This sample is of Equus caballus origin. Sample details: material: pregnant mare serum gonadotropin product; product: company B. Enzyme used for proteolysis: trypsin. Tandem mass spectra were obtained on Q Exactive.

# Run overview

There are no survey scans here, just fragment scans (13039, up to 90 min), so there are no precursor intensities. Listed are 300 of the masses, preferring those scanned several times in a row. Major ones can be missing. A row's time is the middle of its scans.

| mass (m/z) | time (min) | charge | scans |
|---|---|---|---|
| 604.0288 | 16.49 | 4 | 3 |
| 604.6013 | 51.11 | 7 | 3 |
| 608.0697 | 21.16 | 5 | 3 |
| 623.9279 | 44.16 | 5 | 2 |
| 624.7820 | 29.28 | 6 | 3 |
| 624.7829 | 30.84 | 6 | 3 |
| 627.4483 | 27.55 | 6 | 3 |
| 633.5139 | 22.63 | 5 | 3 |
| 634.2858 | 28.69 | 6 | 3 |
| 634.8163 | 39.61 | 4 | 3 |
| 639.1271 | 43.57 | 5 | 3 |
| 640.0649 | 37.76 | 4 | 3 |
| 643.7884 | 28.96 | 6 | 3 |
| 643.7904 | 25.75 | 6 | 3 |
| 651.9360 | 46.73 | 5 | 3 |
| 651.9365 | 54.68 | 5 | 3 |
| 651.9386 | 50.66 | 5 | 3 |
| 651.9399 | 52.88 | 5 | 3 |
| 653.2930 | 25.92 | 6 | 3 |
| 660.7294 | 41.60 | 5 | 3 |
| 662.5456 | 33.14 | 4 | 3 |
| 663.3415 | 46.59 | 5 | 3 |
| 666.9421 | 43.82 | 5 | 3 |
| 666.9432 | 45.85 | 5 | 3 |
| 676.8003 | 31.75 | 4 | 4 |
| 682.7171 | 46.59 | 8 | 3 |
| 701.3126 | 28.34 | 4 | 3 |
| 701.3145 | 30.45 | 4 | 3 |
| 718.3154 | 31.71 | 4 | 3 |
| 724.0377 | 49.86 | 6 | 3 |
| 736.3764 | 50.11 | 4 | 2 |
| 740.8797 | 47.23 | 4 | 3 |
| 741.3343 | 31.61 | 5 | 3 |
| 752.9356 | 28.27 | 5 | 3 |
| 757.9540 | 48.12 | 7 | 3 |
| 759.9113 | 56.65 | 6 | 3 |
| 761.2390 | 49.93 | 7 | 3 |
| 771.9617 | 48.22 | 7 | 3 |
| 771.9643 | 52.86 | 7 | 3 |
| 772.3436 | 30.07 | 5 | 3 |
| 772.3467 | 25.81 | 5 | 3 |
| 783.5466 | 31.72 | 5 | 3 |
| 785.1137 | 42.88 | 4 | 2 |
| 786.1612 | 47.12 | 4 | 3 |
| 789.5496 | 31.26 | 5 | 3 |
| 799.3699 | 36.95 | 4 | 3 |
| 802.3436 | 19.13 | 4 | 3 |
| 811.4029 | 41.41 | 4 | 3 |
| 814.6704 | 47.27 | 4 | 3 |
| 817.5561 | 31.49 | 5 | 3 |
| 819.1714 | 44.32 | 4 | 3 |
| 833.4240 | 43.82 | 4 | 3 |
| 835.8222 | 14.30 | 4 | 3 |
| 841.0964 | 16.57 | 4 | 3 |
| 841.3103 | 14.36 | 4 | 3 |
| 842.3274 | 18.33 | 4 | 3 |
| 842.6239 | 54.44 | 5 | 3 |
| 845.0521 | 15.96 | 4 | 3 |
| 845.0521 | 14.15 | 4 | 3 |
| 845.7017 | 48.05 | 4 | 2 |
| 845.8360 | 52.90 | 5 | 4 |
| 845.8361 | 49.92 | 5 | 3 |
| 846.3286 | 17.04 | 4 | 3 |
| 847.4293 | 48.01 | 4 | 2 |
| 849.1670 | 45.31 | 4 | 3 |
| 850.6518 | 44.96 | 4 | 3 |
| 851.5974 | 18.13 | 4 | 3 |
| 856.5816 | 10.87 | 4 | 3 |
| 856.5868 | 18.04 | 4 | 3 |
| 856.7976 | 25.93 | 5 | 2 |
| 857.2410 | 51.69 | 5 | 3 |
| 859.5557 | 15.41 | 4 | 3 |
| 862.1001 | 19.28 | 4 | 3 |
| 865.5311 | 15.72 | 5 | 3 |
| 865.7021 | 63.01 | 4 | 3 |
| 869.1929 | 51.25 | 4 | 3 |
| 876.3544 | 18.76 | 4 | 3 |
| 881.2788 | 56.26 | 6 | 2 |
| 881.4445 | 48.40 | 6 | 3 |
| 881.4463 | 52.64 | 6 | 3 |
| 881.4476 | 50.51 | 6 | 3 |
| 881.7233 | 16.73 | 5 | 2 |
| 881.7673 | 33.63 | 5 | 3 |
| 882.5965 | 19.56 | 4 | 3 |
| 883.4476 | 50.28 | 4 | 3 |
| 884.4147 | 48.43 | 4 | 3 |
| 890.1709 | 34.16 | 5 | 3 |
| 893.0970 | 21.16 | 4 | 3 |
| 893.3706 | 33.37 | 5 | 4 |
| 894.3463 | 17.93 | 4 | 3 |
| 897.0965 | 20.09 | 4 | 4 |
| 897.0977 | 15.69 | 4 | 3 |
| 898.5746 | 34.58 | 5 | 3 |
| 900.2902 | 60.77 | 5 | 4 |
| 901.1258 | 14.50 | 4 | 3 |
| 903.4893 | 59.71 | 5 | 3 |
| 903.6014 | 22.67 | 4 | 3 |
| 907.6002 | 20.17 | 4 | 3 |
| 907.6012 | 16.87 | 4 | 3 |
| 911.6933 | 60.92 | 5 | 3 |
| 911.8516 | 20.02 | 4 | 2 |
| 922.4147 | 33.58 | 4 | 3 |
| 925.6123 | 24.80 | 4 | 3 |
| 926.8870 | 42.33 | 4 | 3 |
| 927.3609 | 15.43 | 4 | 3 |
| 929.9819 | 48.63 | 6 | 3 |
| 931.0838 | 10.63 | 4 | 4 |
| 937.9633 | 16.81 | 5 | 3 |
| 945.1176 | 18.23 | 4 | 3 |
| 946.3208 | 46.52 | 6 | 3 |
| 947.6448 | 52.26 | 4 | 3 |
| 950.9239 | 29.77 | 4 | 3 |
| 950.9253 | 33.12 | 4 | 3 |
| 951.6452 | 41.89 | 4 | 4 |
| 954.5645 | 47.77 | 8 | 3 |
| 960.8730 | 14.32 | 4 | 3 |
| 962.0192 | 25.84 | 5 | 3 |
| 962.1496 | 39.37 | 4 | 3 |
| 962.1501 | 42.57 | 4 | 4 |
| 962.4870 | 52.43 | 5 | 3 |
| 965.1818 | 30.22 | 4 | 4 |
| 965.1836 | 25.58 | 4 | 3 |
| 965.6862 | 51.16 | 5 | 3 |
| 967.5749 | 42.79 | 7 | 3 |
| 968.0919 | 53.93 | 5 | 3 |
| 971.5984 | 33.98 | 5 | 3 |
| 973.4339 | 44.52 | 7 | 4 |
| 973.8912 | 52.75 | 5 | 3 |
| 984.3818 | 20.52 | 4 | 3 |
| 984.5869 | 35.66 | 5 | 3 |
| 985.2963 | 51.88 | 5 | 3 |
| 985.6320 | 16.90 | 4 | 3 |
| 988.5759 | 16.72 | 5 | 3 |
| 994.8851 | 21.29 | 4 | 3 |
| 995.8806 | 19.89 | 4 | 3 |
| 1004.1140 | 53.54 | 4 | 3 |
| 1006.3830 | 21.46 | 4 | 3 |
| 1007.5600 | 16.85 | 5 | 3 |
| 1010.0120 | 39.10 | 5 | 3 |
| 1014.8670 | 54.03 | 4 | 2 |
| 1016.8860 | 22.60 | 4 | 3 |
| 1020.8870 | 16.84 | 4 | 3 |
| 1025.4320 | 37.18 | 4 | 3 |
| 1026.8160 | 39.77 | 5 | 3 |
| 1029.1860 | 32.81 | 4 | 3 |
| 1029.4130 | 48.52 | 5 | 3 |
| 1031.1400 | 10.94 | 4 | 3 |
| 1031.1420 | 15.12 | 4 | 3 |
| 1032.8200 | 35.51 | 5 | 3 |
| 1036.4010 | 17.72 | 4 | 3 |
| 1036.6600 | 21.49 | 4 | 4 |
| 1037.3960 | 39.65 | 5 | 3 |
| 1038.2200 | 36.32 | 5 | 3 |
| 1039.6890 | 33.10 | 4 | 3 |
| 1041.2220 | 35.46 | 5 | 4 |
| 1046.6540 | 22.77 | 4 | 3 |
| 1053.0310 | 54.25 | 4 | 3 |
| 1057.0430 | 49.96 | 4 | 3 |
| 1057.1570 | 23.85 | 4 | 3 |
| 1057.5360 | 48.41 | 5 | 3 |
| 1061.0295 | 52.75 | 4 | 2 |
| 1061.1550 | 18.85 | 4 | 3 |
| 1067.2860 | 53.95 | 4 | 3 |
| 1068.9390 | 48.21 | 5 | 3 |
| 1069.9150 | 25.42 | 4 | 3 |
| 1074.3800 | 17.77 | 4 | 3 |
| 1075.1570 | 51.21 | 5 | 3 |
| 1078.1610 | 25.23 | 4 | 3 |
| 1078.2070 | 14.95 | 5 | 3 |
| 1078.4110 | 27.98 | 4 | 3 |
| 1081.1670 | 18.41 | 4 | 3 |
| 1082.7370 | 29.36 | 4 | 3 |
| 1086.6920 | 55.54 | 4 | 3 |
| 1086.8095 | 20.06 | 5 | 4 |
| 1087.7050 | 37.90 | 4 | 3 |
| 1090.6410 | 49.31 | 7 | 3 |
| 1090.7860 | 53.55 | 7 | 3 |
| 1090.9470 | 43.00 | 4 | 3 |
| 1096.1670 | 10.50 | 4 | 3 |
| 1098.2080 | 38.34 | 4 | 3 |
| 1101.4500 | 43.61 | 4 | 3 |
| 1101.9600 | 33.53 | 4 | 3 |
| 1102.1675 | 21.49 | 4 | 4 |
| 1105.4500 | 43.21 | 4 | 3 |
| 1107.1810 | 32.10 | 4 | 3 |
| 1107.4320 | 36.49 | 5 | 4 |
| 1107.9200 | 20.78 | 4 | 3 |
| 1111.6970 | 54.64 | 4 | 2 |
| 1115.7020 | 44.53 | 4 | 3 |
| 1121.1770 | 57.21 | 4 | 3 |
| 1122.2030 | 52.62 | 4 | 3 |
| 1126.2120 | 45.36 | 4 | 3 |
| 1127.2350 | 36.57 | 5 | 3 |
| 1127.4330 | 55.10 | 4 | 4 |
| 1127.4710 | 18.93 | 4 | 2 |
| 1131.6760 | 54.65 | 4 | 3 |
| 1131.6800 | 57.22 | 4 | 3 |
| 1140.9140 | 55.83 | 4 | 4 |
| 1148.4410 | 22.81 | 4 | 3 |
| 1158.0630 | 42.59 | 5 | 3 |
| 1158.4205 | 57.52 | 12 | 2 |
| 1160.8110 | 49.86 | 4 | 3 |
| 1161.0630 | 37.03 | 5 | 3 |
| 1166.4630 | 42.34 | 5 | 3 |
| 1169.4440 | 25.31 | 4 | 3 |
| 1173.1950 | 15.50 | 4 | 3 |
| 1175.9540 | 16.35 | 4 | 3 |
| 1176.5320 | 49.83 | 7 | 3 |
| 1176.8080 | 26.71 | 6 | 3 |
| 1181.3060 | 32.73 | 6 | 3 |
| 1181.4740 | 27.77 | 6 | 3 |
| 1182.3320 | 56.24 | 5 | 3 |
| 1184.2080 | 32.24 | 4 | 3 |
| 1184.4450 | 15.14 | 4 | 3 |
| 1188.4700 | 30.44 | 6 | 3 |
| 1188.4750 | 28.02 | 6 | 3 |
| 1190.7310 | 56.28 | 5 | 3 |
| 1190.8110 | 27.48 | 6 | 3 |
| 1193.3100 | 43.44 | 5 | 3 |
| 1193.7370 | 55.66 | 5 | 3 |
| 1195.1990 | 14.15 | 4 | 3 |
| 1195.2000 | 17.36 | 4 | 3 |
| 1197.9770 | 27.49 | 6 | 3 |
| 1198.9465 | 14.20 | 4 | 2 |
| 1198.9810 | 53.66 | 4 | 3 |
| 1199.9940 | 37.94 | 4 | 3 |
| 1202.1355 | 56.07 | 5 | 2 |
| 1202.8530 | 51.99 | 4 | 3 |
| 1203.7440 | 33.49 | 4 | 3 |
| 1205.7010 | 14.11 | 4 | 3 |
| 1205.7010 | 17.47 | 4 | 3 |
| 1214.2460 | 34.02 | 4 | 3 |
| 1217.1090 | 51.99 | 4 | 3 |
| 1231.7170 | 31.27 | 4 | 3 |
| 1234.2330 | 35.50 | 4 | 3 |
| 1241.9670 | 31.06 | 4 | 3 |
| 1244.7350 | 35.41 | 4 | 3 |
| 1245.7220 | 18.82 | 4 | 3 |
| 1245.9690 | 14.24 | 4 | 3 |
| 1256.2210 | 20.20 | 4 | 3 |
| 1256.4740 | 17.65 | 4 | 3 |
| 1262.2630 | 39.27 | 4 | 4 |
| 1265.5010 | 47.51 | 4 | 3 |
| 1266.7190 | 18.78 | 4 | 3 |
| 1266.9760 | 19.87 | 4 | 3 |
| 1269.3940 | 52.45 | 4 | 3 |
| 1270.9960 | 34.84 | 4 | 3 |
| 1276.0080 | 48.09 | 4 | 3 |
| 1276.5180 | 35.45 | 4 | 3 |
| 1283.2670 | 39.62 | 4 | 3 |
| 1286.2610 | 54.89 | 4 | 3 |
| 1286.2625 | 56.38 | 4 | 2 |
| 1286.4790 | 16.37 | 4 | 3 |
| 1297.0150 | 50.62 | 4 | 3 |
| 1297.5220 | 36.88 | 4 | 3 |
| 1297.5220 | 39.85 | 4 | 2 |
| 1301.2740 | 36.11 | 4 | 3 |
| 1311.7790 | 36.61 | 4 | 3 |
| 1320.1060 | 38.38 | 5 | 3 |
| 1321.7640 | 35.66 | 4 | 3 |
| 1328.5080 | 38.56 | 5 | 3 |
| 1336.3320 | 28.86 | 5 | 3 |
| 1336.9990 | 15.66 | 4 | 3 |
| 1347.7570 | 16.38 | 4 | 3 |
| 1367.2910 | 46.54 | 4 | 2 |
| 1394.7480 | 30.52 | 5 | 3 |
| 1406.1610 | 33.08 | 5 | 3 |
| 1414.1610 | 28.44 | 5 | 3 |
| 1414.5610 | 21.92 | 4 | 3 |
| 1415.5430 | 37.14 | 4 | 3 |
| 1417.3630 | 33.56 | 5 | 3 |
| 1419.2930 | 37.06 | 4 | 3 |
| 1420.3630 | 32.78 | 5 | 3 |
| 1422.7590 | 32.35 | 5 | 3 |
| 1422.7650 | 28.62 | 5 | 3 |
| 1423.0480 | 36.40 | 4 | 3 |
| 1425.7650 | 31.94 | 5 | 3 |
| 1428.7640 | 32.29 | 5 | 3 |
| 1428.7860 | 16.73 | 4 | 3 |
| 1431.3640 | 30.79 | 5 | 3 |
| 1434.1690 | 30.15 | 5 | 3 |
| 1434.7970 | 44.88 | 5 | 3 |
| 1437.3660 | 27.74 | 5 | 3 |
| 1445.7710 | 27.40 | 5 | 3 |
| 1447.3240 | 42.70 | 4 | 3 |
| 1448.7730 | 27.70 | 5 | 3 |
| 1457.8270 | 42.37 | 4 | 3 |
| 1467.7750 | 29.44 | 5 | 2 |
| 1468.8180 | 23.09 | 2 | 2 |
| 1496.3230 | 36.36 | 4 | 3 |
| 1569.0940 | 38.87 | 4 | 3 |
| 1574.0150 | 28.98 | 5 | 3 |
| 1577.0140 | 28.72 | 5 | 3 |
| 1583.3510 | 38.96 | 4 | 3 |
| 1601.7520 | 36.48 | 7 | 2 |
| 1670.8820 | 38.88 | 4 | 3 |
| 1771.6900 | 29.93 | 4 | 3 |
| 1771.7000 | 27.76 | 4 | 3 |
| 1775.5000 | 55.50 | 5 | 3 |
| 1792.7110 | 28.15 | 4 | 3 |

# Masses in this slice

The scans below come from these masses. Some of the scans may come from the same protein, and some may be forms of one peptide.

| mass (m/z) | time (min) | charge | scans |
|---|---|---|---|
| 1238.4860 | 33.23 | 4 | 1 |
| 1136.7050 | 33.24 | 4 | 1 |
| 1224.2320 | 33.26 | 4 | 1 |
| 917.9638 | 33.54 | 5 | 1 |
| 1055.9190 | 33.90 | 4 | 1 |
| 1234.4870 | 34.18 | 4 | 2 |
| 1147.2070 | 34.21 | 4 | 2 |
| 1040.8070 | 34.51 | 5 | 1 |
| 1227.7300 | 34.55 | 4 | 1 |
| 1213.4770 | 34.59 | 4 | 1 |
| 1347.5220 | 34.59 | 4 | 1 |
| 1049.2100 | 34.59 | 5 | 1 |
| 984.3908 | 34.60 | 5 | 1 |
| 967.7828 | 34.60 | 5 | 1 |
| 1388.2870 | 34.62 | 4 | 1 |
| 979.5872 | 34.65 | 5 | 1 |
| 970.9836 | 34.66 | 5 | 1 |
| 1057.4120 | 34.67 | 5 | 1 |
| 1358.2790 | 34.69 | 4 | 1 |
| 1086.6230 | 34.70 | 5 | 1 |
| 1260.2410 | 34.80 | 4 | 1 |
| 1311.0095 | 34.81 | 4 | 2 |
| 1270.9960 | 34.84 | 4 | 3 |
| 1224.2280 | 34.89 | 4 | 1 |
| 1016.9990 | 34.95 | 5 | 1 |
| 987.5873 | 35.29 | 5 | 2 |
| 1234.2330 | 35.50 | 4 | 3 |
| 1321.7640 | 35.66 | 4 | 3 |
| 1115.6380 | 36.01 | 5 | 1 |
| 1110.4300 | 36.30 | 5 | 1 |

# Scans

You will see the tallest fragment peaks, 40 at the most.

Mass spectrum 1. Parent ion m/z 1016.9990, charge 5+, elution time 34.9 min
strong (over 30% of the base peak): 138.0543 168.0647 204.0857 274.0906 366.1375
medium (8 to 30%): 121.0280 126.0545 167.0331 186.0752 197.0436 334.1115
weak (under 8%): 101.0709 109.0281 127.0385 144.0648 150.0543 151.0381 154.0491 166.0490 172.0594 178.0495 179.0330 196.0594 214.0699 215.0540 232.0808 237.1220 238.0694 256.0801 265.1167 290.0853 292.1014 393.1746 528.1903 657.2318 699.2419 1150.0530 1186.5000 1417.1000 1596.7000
Annotated peaks: -
Candidate sequences: unassigned

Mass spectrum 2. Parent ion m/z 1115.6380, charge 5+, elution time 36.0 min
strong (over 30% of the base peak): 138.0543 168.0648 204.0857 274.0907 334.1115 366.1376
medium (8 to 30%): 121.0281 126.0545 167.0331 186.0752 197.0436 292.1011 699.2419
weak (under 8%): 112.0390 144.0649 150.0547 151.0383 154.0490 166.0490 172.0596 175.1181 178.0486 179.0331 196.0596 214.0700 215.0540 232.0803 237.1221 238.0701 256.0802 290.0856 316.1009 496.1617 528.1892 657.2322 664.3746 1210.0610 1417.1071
Annotated peaks: -
Candidate sequences: no peptide assigned

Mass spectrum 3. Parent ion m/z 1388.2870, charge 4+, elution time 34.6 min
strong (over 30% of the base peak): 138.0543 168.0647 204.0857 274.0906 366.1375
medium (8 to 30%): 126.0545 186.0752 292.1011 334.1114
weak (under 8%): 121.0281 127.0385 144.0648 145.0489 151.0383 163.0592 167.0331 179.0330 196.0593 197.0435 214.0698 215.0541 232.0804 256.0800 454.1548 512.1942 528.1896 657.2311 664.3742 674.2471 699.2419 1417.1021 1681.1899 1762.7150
Annotated peaks: -
Candidate sequences: no confident match

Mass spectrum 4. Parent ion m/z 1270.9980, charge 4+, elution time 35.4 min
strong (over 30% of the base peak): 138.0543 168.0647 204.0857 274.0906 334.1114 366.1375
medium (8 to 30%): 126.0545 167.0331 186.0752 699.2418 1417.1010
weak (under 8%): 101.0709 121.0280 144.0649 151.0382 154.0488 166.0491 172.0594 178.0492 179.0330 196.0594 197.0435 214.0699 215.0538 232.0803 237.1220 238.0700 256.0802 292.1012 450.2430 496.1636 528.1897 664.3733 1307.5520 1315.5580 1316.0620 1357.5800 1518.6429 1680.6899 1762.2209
Annotated peaks: -
Candidate sequences: no reliable match

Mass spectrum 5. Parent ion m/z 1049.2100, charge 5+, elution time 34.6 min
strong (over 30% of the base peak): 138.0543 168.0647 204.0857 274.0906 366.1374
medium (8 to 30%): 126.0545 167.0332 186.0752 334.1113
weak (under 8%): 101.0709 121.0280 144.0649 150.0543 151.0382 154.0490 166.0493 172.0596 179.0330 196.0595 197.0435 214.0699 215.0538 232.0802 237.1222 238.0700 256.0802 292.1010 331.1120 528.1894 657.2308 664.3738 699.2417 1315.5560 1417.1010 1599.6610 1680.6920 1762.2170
Annotated peaks: -
Candidate sequences: unassigned

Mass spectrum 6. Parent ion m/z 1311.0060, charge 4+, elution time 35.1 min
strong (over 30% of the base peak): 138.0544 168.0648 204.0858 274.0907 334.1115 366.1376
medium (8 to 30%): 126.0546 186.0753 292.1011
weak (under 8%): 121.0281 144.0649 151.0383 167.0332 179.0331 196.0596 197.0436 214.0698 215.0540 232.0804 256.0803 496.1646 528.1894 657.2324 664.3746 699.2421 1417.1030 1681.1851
Annotated peaks: -
Candidate sequences: unknown

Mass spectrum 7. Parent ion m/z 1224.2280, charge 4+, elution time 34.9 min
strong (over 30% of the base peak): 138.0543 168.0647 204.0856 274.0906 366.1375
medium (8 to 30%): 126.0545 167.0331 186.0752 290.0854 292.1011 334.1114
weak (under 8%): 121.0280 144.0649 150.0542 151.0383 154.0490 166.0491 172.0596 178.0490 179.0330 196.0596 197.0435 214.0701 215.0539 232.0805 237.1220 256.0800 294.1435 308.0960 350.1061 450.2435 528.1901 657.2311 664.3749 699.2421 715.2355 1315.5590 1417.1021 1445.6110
Annotated peaks: -
Candidate sequences: unknown

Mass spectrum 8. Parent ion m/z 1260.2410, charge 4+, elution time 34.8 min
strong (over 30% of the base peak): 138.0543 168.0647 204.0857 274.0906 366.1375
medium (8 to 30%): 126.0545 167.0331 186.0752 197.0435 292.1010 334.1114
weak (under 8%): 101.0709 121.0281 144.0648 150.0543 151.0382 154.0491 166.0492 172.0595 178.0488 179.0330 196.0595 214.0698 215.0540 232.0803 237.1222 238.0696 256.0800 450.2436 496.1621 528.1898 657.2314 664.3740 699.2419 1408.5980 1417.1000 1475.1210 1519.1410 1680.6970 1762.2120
Annotated peaks: -
Candidate sequences: no confident match

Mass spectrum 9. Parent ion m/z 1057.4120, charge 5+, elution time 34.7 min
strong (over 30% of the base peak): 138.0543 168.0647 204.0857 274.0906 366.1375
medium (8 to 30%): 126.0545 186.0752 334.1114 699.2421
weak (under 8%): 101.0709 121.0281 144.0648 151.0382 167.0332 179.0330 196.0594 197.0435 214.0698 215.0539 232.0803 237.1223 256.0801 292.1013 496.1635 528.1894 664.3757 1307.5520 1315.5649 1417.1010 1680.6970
Annotated peaks: -
Candidate sequences: no peptide assigned

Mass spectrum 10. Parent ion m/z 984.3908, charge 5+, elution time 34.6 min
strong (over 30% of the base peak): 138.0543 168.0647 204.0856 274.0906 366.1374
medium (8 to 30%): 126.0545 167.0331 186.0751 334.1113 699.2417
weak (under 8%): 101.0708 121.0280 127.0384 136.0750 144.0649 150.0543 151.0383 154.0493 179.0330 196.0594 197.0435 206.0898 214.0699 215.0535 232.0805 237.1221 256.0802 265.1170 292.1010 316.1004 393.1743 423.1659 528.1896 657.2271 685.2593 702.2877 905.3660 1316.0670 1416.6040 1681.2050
Annotated peaks: -
Candidate sequences: unknown

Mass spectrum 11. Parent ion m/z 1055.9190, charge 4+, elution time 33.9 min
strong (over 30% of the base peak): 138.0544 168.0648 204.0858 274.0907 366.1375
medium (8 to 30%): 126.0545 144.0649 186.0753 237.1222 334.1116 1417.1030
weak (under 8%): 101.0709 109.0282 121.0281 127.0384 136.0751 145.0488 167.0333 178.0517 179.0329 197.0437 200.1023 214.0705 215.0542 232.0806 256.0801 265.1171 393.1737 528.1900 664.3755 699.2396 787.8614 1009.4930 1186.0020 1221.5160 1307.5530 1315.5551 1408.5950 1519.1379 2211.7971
Annotated peaks:
| m/z | ion |
|---|---|
| 664.38 | y5 |
| 1009.49 | y8 +TED |
| 265.12 | b2 +TY |
| 393.17 | b3 +Q |
| 237.12 | a2 |
| 138.05 | oxonium HexNAc fragment |
| 144.06 | oxonium HexNAc fragment |
| 168.06 | oxonium HexNAc-2H2O |
| 186.08 | oxonium HexNAc-H2O |
| 204.09 | oxonium HexNAc |
| 274.09 | oxonium NeuAc-H2O |
| 366.14 | oxonium HexHexNAc |
| 528.19 | oxonium Hex2HexNAc |
| 1315.56 | Y0 2+ |
| 1417.10 | Y1 2+ |
| 200.10 | int QA |
| 101.07 | immonium Q |
| 136.08 | immonium Y |
Candidate sequences:
#1 TYQASYFYC(cam)DANHTEDTIQFR carrying about 1590 Da of N-glycan of unsettled composition, taking the precursor as the M+1 isotope peak [probable, 90%]
From: Lipocalin/cytosolic fatty-acid binding domain-containing protein (LOC100050100, A0A9L0RPN5)

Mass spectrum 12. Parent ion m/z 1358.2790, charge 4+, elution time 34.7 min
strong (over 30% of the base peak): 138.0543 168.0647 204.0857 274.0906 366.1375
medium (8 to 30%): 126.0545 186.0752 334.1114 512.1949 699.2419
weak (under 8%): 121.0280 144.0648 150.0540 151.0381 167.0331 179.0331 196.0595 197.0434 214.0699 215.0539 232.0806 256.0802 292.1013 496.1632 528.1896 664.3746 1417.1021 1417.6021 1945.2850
Annotated peaks: -
Candidate sequences: no peptide assigned

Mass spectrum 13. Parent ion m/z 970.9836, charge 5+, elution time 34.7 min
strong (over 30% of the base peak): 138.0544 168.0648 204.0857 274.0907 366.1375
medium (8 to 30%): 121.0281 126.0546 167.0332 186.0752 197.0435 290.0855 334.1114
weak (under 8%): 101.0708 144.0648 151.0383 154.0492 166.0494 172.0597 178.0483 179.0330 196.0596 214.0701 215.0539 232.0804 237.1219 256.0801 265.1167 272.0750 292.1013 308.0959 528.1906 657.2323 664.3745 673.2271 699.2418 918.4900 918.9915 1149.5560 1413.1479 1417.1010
Annotated peaks: -
Candidate sequences: unidentified

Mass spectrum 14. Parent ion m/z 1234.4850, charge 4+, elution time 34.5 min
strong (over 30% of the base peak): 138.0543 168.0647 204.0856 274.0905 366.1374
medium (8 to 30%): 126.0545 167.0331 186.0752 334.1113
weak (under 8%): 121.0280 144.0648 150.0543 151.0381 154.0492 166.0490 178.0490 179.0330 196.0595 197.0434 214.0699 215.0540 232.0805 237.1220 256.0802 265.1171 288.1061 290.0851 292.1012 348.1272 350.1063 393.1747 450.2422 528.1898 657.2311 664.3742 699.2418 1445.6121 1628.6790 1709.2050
Annotated peaks: -
Candidate sequences: not identified

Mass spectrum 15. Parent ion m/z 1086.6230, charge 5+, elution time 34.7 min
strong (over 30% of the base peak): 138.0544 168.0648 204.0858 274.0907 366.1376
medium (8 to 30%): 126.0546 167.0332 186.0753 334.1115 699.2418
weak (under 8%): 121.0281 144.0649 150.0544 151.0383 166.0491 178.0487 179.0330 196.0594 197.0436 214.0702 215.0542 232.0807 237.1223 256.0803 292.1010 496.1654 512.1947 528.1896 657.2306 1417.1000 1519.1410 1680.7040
Annotated peaks: -
Candidate sequences: not identified

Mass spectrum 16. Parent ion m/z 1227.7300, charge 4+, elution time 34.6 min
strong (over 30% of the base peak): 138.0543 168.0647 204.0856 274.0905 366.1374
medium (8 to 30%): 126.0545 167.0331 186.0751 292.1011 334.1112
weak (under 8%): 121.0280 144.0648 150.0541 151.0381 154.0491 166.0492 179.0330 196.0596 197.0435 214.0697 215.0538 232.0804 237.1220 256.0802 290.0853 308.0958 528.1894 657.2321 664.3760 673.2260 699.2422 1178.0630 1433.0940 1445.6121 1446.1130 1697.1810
Annotated peaks: -
Candidate sequences: no reliable match

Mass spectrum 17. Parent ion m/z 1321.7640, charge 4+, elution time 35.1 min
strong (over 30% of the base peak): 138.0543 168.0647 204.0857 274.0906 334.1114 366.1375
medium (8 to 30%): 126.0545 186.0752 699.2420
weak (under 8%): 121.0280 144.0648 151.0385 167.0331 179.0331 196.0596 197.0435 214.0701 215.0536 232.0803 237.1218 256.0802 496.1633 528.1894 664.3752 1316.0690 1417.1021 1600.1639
Annotated peaks: -
Candidate sequences: no confident match

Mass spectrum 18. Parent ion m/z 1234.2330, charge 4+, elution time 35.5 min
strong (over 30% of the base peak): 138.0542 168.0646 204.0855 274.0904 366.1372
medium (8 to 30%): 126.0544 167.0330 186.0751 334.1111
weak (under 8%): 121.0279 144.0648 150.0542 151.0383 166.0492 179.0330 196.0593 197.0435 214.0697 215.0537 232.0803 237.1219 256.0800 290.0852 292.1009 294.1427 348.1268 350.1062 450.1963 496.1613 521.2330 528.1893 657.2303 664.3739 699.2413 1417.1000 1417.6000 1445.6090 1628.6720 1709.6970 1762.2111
Annotated peaks: -
Candidate sequences: no peptide assigned

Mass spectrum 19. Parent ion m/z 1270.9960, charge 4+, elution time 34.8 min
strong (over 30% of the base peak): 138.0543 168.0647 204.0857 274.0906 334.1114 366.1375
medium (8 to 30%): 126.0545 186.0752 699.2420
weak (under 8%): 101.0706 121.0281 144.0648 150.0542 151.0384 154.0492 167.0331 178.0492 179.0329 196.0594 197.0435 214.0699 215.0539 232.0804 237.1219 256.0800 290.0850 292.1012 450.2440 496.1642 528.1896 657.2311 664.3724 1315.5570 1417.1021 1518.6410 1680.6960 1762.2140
Annotated peaks: -
Candidate sequences: not identified

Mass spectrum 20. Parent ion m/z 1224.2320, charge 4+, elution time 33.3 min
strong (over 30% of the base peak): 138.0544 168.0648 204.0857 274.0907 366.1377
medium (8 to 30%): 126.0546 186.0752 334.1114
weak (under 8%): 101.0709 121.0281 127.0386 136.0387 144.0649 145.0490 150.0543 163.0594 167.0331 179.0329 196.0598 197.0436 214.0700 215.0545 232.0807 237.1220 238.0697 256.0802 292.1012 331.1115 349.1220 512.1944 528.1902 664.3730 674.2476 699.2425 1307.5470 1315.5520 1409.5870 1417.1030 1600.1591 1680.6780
Annotated peaks: -
Candidate sequences: none found

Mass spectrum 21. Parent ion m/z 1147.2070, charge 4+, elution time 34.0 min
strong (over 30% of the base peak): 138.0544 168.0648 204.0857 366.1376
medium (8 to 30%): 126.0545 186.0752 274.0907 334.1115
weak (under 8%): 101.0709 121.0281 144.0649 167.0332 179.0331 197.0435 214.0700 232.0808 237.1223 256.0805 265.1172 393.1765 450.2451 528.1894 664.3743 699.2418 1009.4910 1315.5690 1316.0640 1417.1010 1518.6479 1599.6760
Annotated peaks:
| m/z | ion |
|---|---|
| 450.25 | y3 +QFR |
| 664.37 | y5 +TI |
| 1009.49 | y8 +TED |
| 265.12 | b2 +TY |
| 393.18 | b3 +Q |
| 237.12 | a2 |
| 138.05 | oxonium HexNAc fragment |
| 144.06 | oxonium HexNAc fragment |
| 168.06 | oxonium HexNAc-2H2O |
| 186.08 | oxonium HexNAc-H2O |
| 204.09 | oxonium HexNAc |
| 366.14 | oxonium HexHexNAc |
| 528.19 | oxonium Hex2HexNAc |
| 1315.57 | Y0 2+ |
| 1417.10 | Y1 2+ |
| 1518.65 | Y2 2+ |
| 1599.68 | Y3 2+ |
| 101.07 | immonium Q |
| 1316.06 | Y0 2+ M+1 |
Candidate sequences:
#1 TYQASYFYC(cam)DANHTEDTIQFR, glycosylated (about 1956 Da of glycan, composition uncertain) [probable, 90%]
From: Lipocalin/cytosolic fatty-acid binding domain-containing protein (LOC100050100, A0A9L0RPN5)

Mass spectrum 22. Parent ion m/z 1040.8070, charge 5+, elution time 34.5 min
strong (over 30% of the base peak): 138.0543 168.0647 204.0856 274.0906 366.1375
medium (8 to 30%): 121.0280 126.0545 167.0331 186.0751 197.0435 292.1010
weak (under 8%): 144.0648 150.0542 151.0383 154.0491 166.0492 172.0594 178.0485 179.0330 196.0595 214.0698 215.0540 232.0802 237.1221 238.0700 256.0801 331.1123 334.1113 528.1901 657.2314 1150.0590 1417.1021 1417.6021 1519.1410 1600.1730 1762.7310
Annotated peaks: -
Candidate sequences: no reliable match

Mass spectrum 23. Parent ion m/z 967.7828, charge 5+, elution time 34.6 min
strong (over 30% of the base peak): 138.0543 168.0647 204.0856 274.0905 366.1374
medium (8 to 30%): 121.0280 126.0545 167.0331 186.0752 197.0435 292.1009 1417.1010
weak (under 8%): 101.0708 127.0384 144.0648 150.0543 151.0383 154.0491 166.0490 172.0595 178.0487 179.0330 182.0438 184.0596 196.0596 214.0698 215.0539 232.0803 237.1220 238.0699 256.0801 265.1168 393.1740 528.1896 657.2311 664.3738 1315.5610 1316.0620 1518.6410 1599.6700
Annotated peaks: -
Candidate sequences: not identified

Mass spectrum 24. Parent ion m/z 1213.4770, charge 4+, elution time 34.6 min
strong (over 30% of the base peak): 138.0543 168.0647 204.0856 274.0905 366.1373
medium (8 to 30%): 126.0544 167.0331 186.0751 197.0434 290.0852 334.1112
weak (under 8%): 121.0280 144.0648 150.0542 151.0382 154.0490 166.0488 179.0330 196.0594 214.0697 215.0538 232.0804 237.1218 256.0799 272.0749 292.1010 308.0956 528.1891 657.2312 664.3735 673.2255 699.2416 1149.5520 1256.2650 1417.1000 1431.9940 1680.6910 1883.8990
Annotated peaks: -
Candidate sequences: unknown

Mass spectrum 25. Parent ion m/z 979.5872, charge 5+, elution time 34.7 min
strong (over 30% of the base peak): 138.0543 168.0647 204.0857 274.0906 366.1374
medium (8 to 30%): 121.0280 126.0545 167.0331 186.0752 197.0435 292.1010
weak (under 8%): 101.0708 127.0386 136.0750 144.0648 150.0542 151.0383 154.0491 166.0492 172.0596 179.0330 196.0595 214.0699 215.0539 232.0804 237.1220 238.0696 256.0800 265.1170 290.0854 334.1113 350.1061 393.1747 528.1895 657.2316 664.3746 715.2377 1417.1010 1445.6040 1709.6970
Annotated peaks: -
Candidate sequences: unassigned

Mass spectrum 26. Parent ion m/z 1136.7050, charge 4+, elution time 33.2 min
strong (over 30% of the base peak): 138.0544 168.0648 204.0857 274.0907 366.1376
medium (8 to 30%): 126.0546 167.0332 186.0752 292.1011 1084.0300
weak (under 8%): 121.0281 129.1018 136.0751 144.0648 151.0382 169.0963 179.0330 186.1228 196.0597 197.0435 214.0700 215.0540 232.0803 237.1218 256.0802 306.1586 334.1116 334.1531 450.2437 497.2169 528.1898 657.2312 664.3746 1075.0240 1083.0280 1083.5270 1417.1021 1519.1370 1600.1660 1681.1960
Annotated peaks: -
Candidate sequences: none found

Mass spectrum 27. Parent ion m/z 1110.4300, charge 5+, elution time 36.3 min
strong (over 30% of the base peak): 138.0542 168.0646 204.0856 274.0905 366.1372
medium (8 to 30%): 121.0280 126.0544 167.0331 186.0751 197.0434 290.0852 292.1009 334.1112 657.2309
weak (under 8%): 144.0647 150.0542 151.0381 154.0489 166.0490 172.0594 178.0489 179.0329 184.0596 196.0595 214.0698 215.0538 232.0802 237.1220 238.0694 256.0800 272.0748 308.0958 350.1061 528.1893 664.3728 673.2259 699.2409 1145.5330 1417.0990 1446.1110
Annotated peaks: -
Candidate sequences: no reliable match

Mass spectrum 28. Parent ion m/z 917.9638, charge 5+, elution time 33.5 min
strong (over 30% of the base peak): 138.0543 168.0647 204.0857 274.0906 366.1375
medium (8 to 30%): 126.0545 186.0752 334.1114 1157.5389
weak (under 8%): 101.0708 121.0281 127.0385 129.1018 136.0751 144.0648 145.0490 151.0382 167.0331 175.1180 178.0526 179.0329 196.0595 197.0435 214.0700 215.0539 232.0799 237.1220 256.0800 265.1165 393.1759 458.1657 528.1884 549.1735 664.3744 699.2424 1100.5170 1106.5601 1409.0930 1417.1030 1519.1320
Annotated peaks: -
Candidate sequences: no reliable match

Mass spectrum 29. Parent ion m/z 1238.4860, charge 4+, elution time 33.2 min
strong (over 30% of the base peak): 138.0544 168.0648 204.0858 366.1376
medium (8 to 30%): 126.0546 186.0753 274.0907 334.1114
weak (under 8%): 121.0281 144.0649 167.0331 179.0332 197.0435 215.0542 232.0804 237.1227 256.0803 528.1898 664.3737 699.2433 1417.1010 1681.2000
Annotated peaks: -
Candidate sequences: no reliable match

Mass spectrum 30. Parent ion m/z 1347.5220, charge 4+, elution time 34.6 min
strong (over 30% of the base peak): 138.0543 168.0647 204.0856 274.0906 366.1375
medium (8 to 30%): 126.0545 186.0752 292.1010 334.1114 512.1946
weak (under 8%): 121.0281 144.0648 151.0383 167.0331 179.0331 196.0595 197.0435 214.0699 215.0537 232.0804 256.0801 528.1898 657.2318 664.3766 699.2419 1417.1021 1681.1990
Annotated peaks: -
Candidate sequences: unidentified

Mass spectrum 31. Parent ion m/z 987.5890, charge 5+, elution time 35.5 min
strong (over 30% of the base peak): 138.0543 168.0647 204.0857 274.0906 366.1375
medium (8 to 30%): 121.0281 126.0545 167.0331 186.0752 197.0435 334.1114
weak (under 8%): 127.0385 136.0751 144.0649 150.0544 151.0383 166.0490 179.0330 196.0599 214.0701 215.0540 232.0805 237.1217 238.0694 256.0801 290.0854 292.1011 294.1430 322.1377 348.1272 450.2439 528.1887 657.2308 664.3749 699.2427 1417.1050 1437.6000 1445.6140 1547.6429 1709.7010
Annotated peaks: -
Candidate sequences: no confident match

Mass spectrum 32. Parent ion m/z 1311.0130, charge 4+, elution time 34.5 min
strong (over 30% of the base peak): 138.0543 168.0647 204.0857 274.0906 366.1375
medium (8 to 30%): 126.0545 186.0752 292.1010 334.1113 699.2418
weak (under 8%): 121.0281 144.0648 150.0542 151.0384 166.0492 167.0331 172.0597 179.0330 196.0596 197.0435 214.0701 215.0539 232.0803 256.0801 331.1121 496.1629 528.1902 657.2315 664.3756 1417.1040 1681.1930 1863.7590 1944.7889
Annotated peaks: -
Candidate sequences: no reliable match

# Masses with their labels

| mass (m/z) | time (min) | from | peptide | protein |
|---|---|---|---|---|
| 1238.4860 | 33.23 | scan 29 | unknown | - |
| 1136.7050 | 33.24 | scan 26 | unknown | - |
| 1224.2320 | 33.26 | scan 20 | unknown | - |
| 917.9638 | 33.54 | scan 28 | unknown | - |
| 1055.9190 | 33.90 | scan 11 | TYQASYFYC(cam)DANHTEDTIQFR, glycosylated (about 1590 Da of glycan, composition uncertain), taking the precursor as the M+1 isotope peak | Lipocalin/cytosolic fatty-acid binding domain-containing protein (A0A9L0RPN5) |
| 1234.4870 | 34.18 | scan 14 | unknown | - |
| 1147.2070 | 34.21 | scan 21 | TYQASYFYC(cam)DANHTEDTIQFR carrying about 1956 Da of N-glycan of unsettled composition | Lipocalin/cytosolic fatty-acid binding domain-containing protein (A0A9L0RPN5) |
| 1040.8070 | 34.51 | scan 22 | unknown | - |
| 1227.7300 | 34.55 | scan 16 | unknown | - |
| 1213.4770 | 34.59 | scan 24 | unknown | - |
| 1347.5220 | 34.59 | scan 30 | unknown | - |
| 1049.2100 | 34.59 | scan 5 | unknown | - |
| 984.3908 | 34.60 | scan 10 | unknown | - |
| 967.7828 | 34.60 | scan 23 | unknown | - |
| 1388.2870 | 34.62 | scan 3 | unknown | - |
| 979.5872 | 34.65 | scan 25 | unknown | - |
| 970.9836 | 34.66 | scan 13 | unknown | - |
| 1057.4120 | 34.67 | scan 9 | unknown | - |
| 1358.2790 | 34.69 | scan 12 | unknown | - |
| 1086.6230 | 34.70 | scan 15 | unknown | - |
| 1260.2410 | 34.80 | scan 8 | unknown | - |
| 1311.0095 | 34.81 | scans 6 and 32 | unknown | - |
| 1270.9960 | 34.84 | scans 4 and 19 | unknown | - |
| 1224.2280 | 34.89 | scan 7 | unknown | - |
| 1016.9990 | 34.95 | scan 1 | unknown | - |
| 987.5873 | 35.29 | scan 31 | unknown | - |
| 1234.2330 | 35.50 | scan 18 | unknown | - |
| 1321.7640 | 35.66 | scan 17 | unknown | - |
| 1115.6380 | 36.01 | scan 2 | unknown | - |
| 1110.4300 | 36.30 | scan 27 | unknown | - |